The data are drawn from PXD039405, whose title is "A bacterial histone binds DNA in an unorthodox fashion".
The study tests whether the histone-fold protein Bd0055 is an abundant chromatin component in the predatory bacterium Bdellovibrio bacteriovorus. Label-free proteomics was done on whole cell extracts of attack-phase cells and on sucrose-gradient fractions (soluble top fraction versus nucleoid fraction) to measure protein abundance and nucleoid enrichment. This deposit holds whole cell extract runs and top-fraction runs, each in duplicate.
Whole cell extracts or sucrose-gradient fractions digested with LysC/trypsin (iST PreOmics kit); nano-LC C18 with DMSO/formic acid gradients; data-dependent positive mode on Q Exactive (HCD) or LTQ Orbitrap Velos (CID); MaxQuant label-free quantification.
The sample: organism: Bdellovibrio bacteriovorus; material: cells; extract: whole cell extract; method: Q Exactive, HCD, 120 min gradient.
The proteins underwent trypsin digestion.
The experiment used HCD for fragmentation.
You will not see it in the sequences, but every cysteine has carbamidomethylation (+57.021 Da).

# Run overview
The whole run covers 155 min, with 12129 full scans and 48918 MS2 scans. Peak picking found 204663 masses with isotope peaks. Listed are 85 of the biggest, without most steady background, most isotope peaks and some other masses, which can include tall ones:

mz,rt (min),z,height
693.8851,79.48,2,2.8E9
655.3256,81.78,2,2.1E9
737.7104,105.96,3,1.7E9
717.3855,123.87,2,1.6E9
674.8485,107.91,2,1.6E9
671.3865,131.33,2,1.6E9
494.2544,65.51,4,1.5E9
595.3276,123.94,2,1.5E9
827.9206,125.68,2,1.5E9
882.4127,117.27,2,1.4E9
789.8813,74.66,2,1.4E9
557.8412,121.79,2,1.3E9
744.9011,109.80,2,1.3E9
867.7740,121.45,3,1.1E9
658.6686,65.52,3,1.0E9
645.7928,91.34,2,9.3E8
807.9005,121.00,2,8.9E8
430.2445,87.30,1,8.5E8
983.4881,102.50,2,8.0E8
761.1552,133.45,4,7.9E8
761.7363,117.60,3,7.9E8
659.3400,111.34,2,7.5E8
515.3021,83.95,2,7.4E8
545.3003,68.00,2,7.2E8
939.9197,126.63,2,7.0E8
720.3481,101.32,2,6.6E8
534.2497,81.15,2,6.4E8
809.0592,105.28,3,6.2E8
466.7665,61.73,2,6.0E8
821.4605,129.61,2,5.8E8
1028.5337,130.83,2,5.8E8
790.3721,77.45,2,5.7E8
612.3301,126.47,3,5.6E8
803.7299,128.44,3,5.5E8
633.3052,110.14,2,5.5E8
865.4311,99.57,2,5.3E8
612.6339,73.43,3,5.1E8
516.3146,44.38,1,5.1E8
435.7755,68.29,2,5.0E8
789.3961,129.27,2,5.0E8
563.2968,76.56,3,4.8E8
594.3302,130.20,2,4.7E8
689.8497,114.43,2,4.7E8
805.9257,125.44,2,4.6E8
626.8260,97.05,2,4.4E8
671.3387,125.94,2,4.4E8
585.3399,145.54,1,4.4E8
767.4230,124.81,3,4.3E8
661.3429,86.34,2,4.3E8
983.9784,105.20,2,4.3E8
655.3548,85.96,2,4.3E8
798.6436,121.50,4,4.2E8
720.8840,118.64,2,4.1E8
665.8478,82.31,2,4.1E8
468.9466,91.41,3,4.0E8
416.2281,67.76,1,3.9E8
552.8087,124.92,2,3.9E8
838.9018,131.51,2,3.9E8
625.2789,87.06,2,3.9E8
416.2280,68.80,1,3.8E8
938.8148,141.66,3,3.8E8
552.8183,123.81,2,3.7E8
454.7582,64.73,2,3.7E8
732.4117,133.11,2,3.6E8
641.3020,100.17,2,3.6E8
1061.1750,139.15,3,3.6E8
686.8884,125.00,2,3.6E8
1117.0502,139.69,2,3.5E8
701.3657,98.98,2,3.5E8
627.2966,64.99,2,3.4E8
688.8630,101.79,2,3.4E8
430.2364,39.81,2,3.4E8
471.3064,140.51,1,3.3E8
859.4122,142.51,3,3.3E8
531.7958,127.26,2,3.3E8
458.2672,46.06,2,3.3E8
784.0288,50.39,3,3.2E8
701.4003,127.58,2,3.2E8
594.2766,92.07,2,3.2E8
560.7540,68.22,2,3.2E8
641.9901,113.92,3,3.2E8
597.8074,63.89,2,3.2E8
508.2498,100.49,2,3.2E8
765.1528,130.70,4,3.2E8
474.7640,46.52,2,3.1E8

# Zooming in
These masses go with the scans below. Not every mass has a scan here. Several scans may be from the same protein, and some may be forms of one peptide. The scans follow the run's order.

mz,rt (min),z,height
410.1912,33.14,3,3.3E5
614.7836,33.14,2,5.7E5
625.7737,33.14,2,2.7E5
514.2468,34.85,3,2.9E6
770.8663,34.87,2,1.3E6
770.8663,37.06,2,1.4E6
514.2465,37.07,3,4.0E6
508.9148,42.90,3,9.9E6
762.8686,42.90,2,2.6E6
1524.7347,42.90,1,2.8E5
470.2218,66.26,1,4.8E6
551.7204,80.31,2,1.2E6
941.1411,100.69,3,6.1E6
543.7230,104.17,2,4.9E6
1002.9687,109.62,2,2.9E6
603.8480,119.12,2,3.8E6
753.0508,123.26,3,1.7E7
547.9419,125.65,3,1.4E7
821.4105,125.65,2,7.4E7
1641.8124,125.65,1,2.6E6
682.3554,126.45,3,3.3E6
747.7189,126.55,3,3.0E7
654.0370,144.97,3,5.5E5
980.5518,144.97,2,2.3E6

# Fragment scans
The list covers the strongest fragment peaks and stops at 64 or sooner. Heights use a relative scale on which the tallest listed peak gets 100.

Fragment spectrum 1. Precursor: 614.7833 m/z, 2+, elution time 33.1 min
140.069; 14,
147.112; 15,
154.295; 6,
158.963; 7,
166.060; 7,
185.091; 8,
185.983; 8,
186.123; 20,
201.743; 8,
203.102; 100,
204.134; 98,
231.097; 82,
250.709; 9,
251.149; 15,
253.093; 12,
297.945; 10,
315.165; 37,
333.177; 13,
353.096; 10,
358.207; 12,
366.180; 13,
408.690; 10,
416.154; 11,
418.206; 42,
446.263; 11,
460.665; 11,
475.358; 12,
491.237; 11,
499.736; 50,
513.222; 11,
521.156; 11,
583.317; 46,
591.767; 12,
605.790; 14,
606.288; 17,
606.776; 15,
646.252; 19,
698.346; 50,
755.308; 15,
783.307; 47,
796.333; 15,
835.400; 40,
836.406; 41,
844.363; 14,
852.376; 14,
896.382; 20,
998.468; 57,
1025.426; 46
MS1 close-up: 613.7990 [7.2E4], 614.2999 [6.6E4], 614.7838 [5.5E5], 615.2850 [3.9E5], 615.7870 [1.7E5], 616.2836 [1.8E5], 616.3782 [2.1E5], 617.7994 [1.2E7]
Peaks accounted for:
mz,ion
147.11,y1
186.12,y2-H2O
203.10,a2
204.13,y2
231.10,b2
251.15,internal HL
253.09,internal HD
315.17,y3-H2O
333.18,y3
416.15,internal YHD
418.21,y7++
446.26,y4
499.74,y8++
513.22,b8++
583.32,y5
605.79,precursor-H2O++
606.29,precursor-H2O++ 13C
646.25,b5
698.35,y6
755.31,a6
783.31,b6
835.40,y7
836.41,y7 13C
896.38,b7
998.47,y8
1025.43,b8
Assignment: TEYHDHLEGK - 0.99

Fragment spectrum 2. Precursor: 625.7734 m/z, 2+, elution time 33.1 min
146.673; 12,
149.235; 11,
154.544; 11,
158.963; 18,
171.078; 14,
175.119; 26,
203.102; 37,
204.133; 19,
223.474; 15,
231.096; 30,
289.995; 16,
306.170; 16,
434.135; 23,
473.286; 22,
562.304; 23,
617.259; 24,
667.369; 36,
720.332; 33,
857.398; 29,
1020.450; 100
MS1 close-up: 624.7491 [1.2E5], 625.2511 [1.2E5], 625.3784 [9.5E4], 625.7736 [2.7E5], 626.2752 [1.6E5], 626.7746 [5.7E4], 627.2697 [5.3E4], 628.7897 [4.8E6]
Peaks accounted for:
mz,ion
203.10,a2
204.13,y2
231.10,b2
617.26,precursor-NH3++
720.33,y6
857.40,y7
1020.45,y8
Assignment: TEYHDHLEGK + a sodium ion in place of a proton (+21.982 Da) (site open) - 0.40

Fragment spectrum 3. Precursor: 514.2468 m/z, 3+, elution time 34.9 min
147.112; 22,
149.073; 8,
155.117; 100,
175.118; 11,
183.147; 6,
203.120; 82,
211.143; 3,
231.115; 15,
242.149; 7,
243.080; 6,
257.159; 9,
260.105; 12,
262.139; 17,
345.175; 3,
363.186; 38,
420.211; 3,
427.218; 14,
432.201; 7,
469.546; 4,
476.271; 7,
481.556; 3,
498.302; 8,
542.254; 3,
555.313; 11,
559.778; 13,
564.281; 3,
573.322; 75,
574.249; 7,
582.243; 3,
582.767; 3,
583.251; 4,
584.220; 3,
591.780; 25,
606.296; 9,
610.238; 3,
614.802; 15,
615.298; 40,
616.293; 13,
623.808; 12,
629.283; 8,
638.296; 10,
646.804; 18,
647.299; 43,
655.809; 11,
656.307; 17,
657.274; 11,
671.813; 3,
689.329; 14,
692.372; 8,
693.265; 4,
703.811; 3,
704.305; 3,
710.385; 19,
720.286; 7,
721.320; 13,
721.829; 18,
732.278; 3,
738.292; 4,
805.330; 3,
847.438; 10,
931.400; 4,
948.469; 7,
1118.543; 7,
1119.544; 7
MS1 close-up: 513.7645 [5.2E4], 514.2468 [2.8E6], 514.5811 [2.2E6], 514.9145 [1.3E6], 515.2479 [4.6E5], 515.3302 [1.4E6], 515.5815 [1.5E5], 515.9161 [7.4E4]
Peaks accounted for:
mz,ion
147.11,y1
183.15,internal PL-CO
203.12,a2
211.14,internal PL
231.12,b2
260.11,internal MQ
262.14,y2
345.18,y3-H2O
363.19,y3
427.22,internal PLTD
476.27,y4
555.31,y5-H2O
559.78,y10-CH4SO++
573.32,y5
591.78,y10++
623.81,y11-CH4SO++
646.80,y11-H2O++
647.30,y11-NH3++
655.81,y11++
656.31,y11++ 13C
692.37,y6-H2O
710.39,y6
847.44,y7
Assignment: VMQSM[+15.9949]THHPLTDK - 0.99

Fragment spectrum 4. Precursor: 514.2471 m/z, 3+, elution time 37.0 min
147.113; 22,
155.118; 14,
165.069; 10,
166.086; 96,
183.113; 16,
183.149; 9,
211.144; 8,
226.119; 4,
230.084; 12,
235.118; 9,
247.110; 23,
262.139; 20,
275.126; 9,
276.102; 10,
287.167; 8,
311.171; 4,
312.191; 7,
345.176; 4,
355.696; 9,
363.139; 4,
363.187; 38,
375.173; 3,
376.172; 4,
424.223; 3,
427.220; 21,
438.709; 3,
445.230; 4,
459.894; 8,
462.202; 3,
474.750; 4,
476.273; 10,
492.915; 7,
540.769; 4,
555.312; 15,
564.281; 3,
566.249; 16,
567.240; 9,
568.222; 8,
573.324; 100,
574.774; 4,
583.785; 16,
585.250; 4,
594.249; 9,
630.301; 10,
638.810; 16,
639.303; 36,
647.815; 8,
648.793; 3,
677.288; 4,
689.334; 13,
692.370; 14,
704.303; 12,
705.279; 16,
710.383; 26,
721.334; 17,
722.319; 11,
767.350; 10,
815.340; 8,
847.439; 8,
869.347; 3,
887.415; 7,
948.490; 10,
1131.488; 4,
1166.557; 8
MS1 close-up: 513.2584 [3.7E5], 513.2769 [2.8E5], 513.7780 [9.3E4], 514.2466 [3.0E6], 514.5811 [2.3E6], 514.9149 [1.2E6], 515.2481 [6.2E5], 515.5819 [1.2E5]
Same precursor as scan 3, but 2 min later. A modification may sit on another residue here, which would move the fragments between the two sites. The peaks in common include scan 3's y1, y2, y3, y4, y5, y6 and y7.
Peaks accounted for:
mz,ion
147.11,y1
183.11,b2-CH4SO
183.15,internal PL-CO
211.14,internal PL
235.12,internal HP
247.11,b2
262.14,y2
275.13,internal HH
276.10,internal M[+15.9949]Q
287.17,y5++
311.17,b3-CH4SO
312.19,internal PLT
345.18,y3-H2O
355.70,y6++
363.19,y3
375.17,b3
376.17,internal THH
424.22,y7++
427.22,internal PLTD
462.20,b4
474.75,y8++
476.27,y4
492.92,precursor-CH4SO+++
555.31,y5-H2O
573.32,y5
574.77,y10-H2O++
583.79,y10++
638.81,y11-H2O++
639.30,y11-NH3++
647.82,y11++
689.33,y12-CH4SO++
692.37,y6-H2O
710.38,y6
721.33,y12++
767.35,b7-CH4SO
847.44,y7
948.49,y8
1166.56,y10
Assignment: VM[+15.9949]QSMTHHPLTDK - 0.99

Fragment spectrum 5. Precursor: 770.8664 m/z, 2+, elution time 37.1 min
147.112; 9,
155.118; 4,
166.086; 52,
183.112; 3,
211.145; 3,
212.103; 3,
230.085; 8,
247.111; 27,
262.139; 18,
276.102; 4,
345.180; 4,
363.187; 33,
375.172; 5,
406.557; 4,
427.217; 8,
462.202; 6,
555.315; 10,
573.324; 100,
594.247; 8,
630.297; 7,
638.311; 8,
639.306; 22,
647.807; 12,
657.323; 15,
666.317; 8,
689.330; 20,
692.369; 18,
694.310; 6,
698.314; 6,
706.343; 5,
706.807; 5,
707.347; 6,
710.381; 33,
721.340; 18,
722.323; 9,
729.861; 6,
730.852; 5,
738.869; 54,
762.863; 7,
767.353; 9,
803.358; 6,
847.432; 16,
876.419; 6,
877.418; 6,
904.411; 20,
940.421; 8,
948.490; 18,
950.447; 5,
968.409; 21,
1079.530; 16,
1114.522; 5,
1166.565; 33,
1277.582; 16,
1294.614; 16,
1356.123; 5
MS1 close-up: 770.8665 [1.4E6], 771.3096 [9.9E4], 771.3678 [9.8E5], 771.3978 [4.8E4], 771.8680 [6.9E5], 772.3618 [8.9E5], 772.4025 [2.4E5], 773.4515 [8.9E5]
Same neutral mass as scan 3, at another charge, but 2 min later. A modification may sit on another residue here, which would move the fragments between the two sites. The peaks in common include scan 3's y1, y2, y3, y5, y6 and y7.
Peaks accounted for:
mz,ion
147.11,y1
183.11,b2-CH4SO
211.15,internal PL
247.11,b2
262.14,y2
276.10,internal M[+15.9949]Q
345.18,y3-H2O
363.19,y3
375.17,b3
427.22,internal PLTD
462.20,b4
555.32,y5-H2O
573.32,y5
639.31,y11-NH3++
647.81,y11++
689.33,y12-CH4SO++
692.37,y6-H2O
710.38,y6
721.34,y12++
738.87,precursor-CH4SO++
767.35,b7-CH4SO
847.43,y7
904.41,b8-CH4SO
948.49,y8
968.41,b8
1079.53,y9
1166.57,y10
1277.58,y11-NH3
1294.61,y11
Assignment: VM[+15.9949]QSMTHHPLTDK - 0.99

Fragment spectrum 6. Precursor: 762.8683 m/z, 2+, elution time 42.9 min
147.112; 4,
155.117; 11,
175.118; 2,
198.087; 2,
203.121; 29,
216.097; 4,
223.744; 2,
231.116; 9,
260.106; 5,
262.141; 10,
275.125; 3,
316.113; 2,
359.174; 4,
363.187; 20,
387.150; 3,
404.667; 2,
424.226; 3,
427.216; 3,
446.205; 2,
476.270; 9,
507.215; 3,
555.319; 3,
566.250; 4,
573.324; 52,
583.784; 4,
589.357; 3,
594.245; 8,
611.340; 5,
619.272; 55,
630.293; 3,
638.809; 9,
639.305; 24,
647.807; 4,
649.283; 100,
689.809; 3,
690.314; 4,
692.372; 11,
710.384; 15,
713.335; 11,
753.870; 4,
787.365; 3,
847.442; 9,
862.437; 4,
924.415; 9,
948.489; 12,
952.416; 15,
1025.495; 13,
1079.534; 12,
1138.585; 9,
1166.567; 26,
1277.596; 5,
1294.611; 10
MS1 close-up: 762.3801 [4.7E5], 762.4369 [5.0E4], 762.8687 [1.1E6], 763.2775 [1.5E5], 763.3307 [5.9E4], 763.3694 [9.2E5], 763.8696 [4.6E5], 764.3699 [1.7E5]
Against scan 5, this peptide measures about 16.00 Da lighter. Shared peaks include that scan's y5, y6, y7, y8, y9, y10, y11 and y11++. Moved by the same mass, divided by the ion's charge: that scan's b2 to 231.12, b3 to 359.17, b4 to 446.21, b8 to 952.42, y12++ to 713.34.
Peaks accounted for:
mz,ion
147.11,y1
198.09,internal QS-H2O
203.12,a2
216.10,internal QS
231.12,b2
260.11,internal MQ
262.14,y2
275.13,internal HH
359.17,b3
363.19,y3
424.23,y7++
427.22,internal PLTD
446.21,b4
476.27,y4
507.22,internal MTHH
555.32,y5-H2O
573.32,y5
583.78,y10++
638.81,y11-H2O++
639.31,y11-NH3++
647.81,y11++
689.81,b12++
690.31,b12++ 13C
692.37,y6-H2O
710.38,y6
713.34,y12++
753.87,precursor-H2O++
847.44,y7
924.42,a8
948.49,y8
952.42,b8
1079.53,y9
1166.57,y10
1277.60,y11-NH3
1294.61,y11
Assignment: VMQSMTHHPLTDK - 0.99

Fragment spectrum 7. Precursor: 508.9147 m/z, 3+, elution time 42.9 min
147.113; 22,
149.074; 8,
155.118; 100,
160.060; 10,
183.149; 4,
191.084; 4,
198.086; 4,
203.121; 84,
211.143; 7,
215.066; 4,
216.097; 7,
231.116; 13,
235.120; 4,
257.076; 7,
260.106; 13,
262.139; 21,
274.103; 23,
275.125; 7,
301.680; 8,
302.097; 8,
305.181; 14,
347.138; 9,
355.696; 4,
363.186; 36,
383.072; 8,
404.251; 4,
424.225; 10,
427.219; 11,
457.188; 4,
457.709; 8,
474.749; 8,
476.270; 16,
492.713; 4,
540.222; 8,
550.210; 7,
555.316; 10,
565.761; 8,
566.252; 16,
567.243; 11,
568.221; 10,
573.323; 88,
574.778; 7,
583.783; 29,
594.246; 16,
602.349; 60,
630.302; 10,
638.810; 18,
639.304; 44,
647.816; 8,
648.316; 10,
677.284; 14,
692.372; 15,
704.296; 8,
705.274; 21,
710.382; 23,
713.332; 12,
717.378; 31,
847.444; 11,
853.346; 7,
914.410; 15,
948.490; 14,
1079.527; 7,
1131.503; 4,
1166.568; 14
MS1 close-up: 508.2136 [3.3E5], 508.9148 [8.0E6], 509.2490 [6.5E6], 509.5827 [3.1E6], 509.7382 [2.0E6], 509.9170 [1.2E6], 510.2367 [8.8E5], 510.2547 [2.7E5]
The same neutral mass as scan 6, in a different charge state and at about the same time. The peaks in common include scan 6's y7, y7++, y8, y9, y10, y10++, y11++ and y12++.
Peaks accounted for:
mz,ion
147.11,y1
183.15,internal PL-CO
198.09,internal QS-H2O
203.12,a2
211.14,internal PL
216.10,internal QS
231.12,b2
235.12,internal HP
260.11,internal MQ
262.14,y2
275.13,internal HH
347.14,internal MQS
355.70,y6++
363.19,y3
424.23,y7++
427.22,internal PLTD
457.19,internal SMTH
474.75,y8++
476.27,y4
555.32,y5-H2O
573.32,y5
574.78,y10-H2O++
583.78,y10++
638.81,y11-H2O++
639.30,y11-NH3++
647.82,y11++
648.32,y11++ 13C
692.37,y6-H2O
710.38,y6
713.33,y12++
847.44,y7
948.49,y8
1079.53,y9
1166.57,y10
Assignment: VMQSMTHHPLTDK - 0.99

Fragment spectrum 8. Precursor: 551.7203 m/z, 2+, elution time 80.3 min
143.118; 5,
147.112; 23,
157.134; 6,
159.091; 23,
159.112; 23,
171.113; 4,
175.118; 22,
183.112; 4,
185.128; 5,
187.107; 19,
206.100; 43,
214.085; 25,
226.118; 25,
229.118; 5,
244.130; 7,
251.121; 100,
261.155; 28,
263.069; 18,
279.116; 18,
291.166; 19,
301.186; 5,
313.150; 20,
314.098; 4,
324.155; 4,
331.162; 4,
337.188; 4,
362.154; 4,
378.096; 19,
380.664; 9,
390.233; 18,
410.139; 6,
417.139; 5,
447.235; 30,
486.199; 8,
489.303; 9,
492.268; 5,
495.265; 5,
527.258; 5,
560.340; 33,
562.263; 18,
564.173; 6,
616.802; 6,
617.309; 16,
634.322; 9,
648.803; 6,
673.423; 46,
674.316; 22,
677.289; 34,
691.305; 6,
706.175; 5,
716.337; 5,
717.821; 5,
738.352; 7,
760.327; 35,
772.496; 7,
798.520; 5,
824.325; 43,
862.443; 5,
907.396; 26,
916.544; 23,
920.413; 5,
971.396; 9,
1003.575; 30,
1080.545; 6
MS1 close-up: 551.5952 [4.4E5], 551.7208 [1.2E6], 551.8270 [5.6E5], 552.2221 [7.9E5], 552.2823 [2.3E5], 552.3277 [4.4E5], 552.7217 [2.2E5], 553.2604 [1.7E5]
Peaks accounted for:
mz,ion
147.11,y1
159.09,immonium W
244.13,y2-NH3
251.12,a2
261.16,y2
279.12,b2
362.15,b3-CH4SO
378.10,internal M[+15.9949]DD
410.14,internal FM[+15.9949]D
417.14,internal DDW
447.24,y3
486.20,y7++
562.26,y4
564.17,internal M[+15.9949]DDW
677.29,y5
760.33,y6-CH4SO
824.33,y6
907.40,y7-CH4SO
971.40,y7
Assignment: MFM[+15.9949]DDWNK - 0.99

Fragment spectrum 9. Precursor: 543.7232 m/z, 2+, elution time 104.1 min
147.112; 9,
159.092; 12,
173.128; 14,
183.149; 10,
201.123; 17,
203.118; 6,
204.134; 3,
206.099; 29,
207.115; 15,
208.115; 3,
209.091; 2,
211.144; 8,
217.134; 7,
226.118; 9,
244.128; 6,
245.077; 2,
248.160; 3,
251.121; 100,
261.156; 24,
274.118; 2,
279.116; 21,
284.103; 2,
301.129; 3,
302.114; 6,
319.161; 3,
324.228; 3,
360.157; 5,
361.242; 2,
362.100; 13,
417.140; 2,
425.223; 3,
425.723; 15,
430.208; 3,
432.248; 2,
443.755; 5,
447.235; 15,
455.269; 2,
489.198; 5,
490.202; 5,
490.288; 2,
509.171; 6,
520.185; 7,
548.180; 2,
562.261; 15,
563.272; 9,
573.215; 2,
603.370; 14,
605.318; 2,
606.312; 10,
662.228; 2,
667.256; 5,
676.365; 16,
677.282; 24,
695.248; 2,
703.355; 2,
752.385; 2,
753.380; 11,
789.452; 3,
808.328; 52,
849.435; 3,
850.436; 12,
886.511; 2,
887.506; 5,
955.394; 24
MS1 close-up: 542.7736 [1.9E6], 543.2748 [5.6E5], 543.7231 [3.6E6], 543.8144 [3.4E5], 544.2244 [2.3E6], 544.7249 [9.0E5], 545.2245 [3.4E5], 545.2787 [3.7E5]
Compared with scan 8, this peptide measures about 15.99 Da lighter. Recurring here: scan 8's b2, y1, y2, y3, y4 and y5. Shifted by that mass: scan 8's y6 to 808.33, y7 to 955.39.
Peaks accounted for:
mz,ion
147.11,y1
159.09,immonium W
244.13,y2-NH3
251.12,a2
261.16,y2
274.12,internal DW-CO
279.12,b2
301.13,internal WN
302.11,internal DW
362.10,internal MDD
417.14,internal DDW
430.21,y3-NH3
447.24,y3
509.17,internal FMDD
548.18,internal MDDW
562.26,y4
677.28,y5
808.33,y6
955.39,y7
Assignment: MFMDDWNK - 0.99
Further peaks fit a co-eluting peptide: AYPFDELTK, 2+, precursor 542.27. Ions: y2 248.16, y3 361.24, y4 490.29, y6 752.39, y7 849.44

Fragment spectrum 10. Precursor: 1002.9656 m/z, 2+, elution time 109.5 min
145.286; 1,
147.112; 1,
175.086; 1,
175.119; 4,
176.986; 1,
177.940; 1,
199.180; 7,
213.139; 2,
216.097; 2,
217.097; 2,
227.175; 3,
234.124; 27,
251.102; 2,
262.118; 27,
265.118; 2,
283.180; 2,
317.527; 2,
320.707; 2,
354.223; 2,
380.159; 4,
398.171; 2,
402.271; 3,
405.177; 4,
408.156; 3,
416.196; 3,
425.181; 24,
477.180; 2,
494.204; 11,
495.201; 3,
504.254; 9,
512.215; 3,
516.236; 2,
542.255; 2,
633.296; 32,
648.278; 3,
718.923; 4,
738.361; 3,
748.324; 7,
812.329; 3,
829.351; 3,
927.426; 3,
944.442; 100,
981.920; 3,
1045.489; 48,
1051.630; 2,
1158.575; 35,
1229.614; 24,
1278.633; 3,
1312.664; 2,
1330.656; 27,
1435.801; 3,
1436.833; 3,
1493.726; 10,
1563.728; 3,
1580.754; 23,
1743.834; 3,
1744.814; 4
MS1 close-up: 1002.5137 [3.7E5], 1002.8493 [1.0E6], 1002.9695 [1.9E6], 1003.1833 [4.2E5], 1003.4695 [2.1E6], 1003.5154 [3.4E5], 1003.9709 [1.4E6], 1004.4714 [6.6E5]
Peaks accounted for:
mz,ion
175.12,y1
216.10,internal NT
234.12,a2
251.10,internal YS
262.12,b2
265.12,internal YT
380.16,internal FYS-H2O
398.17,internal FYS
408.16,b3-NH3
425.18,b3
494.20,b4-H2O
504.25,y4
512.22,b4
633.30,y5
738.36,y13-H2O++
748.32,y6
829.35,b7-H2O
927.43,y8-NH3
944.44,y8
1045.49,y9
1158.58,y10
1229.61,y11
1312.66,y12-H2O
1330.66,y12
1493.73,y13
1563.73,y14-NH3
1580.75,y14
1743.83,y15
Assignment: NFYSYTALTPVDENNTR - 0.99

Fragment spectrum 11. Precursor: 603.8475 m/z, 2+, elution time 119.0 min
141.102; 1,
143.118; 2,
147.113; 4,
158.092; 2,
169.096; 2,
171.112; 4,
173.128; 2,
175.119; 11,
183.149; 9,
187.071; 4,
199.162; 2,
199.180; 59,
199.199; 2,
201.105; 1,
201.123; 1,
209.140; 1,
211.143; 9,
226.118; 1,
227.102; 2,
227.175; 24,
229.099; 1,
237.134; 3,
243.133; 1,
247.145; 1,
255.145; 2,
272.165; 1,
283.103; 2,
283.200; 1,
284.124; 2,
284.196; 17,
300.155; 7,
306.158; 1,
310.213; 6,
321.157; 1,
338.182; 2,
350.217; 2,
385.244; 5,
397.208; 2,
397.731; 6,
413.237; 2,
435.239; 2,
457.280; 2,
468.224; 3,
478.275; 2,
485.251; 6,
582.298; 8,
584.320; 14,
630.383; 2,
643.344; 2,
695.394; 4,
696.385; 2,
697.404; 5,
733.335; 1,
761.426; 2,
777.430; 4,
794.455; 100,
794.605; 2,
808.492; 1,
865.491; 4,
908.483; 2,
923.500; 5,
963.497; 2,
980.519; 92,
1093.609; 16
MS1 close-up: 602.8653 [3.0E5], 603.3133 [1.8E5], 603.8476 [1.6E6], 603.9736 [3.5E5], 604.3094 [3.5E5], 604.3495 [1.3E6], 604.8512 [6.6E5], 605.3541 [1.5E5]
Peaks accounted for:
mz,ion
143.12,internal LG-CO
158.09,y1-NH3
171.11,internal LG
175.12,y1
183.15,internal PI-CO
187.07,internal GE
199.18,a2
211.14,internal PI
227.10,internal EP
227.18,b2
247.15,internal VF
284.12,internal GEP
284.20,b3
300.16,internal LGE
310.21,internal PIV
321.16,y2-NH3
338.18,y2
385.24,a4
397.21,internal LGEP
397.73,y6++
413.24,b4
457.28,internal PIVF
468.22,y3-NH3
485.25,y3
584.32,y4
697.40,y5
777.43,y6-NH3
794.46,y6
923.50,y7
963.50,y8-NH3
980.52,y8
1093.61,y9
Assignment: ILGEPIVFYR - 0.99

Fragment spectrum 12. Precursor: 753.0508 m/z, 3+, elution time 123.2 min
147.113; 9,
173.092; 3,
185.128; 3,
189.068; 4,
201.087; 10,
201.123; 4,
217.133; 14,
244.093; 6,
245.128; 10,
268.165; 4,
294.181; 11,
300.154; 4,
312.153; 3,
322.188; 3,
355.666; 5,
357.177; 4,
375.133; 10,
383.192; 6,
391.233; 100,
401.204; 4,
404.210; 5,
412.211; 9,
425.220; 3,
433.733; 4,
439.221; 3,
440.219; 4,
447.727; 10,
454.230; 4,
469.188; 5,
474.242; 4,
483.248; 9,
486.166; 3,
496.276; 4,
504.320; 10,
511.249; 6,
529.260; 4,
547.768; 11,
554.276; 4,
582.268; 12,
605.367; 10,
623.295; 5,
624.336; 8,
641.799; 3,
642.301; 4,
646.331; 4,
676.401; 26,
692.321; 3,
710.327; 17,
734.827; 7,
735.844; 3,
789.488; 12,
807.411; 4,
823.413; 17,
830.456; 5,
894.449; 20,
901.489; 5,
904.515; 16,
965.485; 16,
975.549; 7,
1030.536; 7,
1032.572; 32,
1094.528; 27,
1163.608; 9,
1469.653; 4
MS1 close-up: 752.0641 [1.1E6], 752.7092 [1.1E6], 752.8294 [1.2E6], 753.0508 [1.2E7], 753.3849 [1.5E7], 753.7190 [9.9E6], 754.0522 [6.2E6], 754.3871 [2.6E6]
Peaks accounted for:
mz,ion
147.11,y1
173.09,internal AT
185.13,internal LA
189.07,internal MG
201.09,internal AE
217.13,internal PF-CO
244.09,internal GAD
245.13,internal PF
294.18,y2
300.15,internal ADI
355.67,b6++
357.18,internal GADI
375.13,internal MGAD
391.23,y3
401.20,internal DIAT
412.21,b7++
439.22,b8-NH3++
447.73,b8++
469.19,b4
474.24,b9-H2O++
483.25,b9++
504.32,y4
547.77,b10++
554.28,a5
582.27,b5
605.37,y5
623.30,internal PM[+15.9949]HIQ
641.80,b12++
642.30,b12++ 13C
646.33,b6-CH4SO
676.40,y6
692.32,b6-H2O
710.33,b6
734.83,b14++
789.49,y7
823.41,b7
830.46,b8-CH4SO
894.45,b8
901.49,b9-CH4SO
904.52,y8
965.49,b9
975.55,y9
1030.54,b10-CH4SO
1032.57,y10
1094.53,b10
1163.61,y11
Assignment: SPM[+15.9949]HIQLAAEMGADIATIPFK - 0.70; alternatively SPM[+15.9949]HIQIAAEMGADIATIPFK - 0.25

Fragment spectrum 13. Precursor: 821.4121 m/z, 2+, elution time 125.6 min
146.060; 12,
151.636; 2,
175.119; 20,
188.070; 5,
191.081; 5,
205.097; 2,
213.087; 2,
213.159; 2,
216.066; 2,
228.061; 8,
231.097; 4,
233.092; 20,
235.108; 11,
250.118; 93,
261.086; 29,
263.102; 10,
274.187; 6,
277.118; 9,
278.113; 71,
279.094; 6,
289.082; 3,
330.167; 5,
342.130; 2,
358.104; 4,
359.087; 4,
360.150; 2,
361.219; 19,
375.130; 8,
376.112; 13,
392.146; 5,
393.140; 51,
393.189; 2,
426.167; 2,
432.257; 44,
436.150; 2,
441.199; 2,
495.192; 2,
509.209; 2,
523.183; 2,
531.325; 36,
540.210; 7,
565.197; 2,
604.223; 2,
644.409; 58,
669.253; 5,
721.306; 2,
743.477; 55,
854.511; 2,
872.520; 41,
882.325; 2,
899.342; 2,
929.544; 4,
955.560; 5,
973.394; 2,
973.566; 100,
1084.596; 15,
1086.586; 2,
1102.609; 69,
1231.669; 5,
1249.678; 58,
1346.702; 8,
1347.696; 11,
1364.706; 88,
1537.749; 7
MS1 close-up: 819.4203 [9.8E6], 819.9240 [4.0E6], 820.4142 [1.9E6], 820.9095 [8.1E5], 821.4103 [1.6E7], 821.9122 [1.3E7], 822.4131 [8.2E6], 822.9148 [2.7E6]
Peaks accounted for:
mz,ion
175.12,y1
213.09,internal ET-H2O
213.16,internal VL
231.10,internal ET
235.11,internal DF-CO
250.12,a2
261.09,b2-NH3
263.10,internal DF
274.19,y2
277.12,internal FE
278.11,b2
330.17,internal TEV
361.22,y3
375.13,b3-H2O
376.11,b3-NH3
392.15,internal DFE
393.14,b3
426.17,internal YDF
432.26,y4
523.18,b4-NH3
531.33,y5
540.21,b4
644.41,y6
669.25,b5
743.48,y7
854.51,y8-H2O
872.52,y8
899.34,b7
955.56,y9-H2O
973.57,y9
1084.60,y10-H2O
1102.61,y10
1231.67,y11-H2O
1249.68,y11
1346.70,y12-H2O
1347.70,y12-H2O 13C
1364.71,y12
Assignment: NYDFETEVLVASVR - 0.99

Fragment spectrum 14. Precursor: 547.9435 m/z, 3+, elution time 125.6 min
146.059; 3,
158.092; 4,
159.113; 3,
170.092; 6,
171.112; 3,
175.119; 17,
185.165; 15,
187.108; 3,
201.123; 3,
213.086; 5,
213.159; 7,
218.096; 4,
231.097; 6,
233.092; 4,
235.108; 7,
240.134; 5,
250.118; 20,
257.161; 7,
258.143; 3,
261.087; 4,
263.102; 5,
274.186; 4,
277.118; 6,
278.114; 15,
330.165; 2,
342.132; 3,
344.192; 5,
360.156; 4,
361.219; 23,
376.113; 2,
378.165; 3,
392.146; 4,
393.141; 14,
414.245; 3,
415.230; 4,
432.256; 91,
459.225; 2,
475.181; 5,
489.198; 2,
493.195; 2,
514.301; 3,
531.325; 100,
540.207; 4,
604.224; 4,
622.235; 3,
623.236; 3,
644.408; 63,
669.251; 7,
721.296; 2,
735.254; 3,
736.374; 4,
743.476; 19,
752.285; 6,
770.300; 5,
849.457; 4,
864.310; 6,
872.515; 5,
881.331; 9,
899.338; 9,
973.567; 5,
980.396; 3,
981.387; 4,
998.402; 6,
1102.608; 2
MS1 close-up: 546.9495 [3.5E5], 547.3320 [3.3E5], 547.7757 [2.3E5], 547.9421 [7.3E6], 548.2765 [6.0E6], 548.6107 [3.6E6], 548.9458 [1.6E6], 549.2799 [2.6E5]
Same neutral mass as scan 13, at another charge and at about the same time. Recurring here: that scan's y3, y4, y5, y6, y7, y8, y9 and y10.
Peaks accounted for:
mz,ion
158.09,y1-NH3
159.11,internal SV-CO
171.11,internal VA
175.12,y1
185.17,internal VL-CO
187.11,internal SV
213.09,internal ET-H2O
213.16,internal VL
231.10,internal ET
235.11,internal DF-CO
240.13,internal VAS-H2O
250.12,a2
257.16,y2-NH3
258.14,internal VAS
261.09,b2-NH3
263.10,internal DF
274.19,y2
277.12,internal FE
278.11,b2
330.17,internal TEV
344.19,y3-NH3
360.16,internal FET-H2O
361.22,y3
376.11,b3-NH3
378.17,internal FET
392.15,internal DFE
393.14,b3
414.25,y4-H2O
415.23,y4-NH3
432.26,y4
493.20,internal DFET
514.30,y5-NH3
531.33,y5
540.21,b4
644.41,y6
669.25,b5
743.48,y7
752.29,b6-H2O
770.30,b6
872.52,y8
881.33,b7-H2O
899.34,b7
973.57,y9
980.40,b8-H2O
981.39,b8-NH3
998.40,b8
1102.61,y10
Assignment: NYDFETEVLVASVR - 0.99

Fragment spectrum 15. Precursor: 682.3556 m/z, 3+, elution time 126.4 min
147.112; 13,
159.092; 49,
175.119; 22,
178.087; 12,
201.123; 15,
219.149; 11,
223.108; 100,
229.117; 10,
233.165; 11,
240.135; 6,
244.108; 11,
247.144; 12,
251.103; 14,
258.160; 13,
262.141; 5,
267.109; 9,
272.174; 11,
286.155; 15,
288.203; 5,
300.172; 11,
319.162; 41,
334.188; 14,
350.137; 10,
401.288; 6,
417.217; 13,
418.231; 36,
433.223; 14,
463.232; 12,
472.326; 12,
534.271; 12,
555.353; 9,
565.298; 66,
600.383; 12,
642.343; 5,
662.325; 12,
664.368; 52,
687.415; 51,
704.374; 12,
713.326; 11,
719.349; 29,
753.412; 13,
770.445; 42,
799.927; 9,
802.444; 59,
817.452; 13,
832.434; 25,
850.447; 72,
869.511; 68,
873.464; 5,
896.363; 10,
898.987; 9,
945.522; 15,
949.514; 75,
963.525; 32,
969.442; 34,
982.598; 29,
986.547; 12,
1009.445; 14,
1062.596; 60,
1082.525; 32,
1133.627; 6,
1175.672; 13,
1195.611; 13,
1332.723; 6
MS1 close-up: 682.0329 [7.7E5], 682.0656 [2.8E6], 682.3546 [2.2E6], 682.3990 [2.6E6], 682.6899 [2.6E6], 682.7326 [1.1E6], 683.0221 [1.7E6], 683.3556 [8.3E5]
Peaks accounted for:
mz,ion
147.11,y1
159.09,immonium W
219.15,internal VF-CO
223.11,a2
247.14,internal VF
251.10,b2
258.16,internal WV-CO
262.14,y2
267.11,internal HE
272.17,internal IW-CO
286.16,internal WV
300.17,internal IW
319.16,y3
334.19,internal PVH
417.22,y7-NH3++
418.23,y4
433.22,internal WVF
463.23,internal PVHE
534.27,internal PVHEA
565.30,y5
662.33,internal PVHEAQ
664.37,y6
713.33,b6
799.93,y14++
832.43,y7-H2O
850.45,y7
945.52,y8-H2O
963.53,y8
969.44,b9
1082.53,b10
1133.63,y10
1195.61,b11
1332.72,y12
Assignment: SYPVHEAQGLIWVFVGDK - 0.99

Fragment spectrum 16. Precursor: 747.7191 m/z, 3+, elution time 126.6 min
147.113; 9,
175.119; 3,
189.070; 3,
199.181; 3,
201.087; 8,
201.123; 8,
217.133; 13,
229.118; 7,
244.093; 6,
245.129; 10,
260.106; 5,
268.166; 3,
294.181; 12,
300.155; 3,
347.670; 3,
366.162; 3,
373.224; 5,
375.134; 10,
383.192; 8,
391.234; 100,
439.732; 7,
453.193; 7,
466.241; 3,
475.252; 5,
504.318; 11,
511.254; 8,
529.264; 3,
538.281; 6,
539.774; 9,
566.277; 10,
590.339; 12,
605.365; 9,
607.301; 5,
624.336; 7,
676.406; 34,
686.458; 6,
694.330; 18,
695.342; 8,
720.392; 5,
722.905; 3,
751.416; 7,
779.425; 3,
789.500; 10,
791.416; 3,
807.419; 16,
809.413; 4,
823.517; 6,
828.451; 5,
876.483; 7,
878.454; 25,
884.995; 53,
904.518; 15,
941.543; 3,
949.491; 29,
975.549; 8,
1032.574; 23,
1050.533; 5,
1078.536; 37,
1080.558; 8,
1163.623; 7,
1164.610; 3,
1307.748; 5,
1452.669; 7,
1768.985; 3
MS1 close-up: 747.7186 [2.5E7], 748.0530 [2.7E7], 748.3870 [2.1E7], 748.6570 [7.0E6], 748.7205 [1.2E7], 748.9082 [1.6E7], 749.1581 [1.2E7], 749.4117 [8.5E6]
Peaks accounted for:
mz,ion
147.11,y1
189.07,internal MG
201.09,internal AE
217.13,internal PF-CO
229.12,internal DI
244.09,internal GAD
245.13,internal PF
260.11,internal MGA
294.18,y2
300.16,internal ADI
347.67,b6++
366.16,internal PMH
373.22,y3-H2O
375.13,internal MGAD
391.23,y3
439.73,b8++
453.19,b4
466.24,b9-H2O++
475.25,b9++
504.32,y4
538.28,a5
539.77,b10++
566.28,b5
605.37,y5
607.30,internal PMHIQ
676.41,y6
694.33,b6
779.43,a7
789.50,y7
807.42,b7
878.45,b8
904.52,y8
949.49,b9
975.55,y9
1032.57,y10
1078.54,b10
1163.62,y11
1452.67,b14
Assignment: SPMHIQLAAEMGADIATIPFK - 0.70; alternatively SPMHIQIAAEMGADIATIPFK - 0.25
Further peaks fit a co-eluting peptide: LSNGFEVISYIPGIGHNLQEHSVVLIR, 4+, precursor 748.66. Ions: y1 175.12, b2 201.12, y6 686.46, y7 823.52, y11 1307.75, y16 1768.99

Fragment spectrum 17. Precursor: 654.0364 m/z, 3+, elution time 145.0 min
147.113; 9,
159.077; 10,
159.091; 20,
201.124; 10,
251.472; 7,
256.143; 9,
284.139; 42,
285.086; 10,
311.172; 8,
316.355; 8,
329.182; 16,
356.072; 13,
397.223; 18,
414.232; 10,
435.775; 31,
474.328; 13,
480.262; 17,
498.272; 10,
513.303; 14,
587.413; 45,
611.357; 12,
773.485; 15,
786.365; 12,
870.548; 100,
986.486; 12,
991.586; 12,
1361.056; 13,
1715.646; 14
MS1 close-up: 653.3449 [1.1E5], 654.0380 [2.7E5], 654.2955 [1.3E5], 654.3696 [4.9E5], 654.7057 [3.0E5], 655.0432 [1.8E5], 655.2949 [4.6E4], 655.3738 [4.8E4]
Peaks accounted for:
mz,ion
147.11,y1
159.09,immonium W
201.12,b2
256.14,internal PW-CO
284.14,internal PW
311.17,b3-H2O
329.18,b3
397.22,internal IPW
414.23,internal TQLA
435.78,y7++
474.33,y4
498.27,internal PWLT
513.30,b5
587.41,y5
611.36,internal PWLTL
773.49,y6
870.55,y7
Assignment: VTQLAYWDIPWLTLLK - 0.99

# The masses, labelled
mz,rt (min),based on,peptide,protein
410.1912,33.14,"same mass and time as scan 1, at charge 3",TEYHDHLEGK,cbaB
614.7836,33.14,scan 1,TEYHDHLEGK,cbaB
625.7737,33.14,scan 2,TEYHDHLEGK with a sodium ion in place of a proton (+21.982 Da) (unlocalised) (only a guess),"cbaB, if the peptide is right"
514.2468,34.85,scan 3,VMQSM[+15.9949]THHPLTDK,tal
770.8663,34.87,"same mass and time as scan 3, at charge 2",VMQSM[+15.9949]THHPLTDK,tal
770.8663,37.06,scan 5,VM[+15.9949]QSMTHHPLTDK,tal
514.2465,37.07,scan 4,VM[+15.9949]QSMTHHPLTDK,tal
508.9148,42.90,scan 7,VMQSMTHHPLTDK,tal
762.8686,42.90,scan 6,VMQSMTHHPLTDK,tal
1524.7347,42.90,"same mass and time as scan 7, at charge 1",VMQSMTHHPLTDK,tal
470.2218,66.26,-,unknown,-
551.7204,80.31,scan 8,MFM[+15.9949]DDWNK,tal
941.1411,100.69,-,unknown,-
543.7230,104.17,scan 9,MFMDDWNK,tal
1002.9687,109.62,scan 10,NFYSYTALTPVDENNTR,cbaB
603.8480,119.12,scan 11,ILGEPIVFYR,cbaB
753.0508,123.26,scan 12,SPM[+15.9949]HIQLAAEMGADIATIPFK (I or L uncertain),tal
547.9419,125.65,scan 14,NYDFETEVLVASVR,tal
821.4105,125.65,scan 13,NYDFETEVLVASVR,tal
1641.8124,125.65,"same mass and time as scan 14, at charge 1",NYDFETEVLVASVR,tal
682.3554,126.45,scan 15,SYPVHEAQGLIWVFVGDK,cbaB
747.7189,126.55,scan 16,SPMHIQLAAEMGADIATIPFK (I or L uncertain),tal
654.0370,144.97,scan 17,VTQLAYWDIPWLTLLK,cbaB
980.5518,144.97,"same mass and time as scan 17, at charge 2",VTQLAYWDIPWLTLLK,cbaB

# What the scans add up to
- Scans 1, 10, 11, 15 and 17: 5 peptides of Oxidase-related protein (cbaB, Q6MI75). These scans cover residues 29-38, 104-121, 240-272 and 321-330 of its 346 residues. Scan 2 may belong here too.
- Scans 3, 4, 5, 6, 7, 8, 9, 12, 13, 14 and 16: 4 peptides of Probable transaldolase (tal, Q6MRM6). These scans cover residues 153-200 and 204-211 of its 215 residues.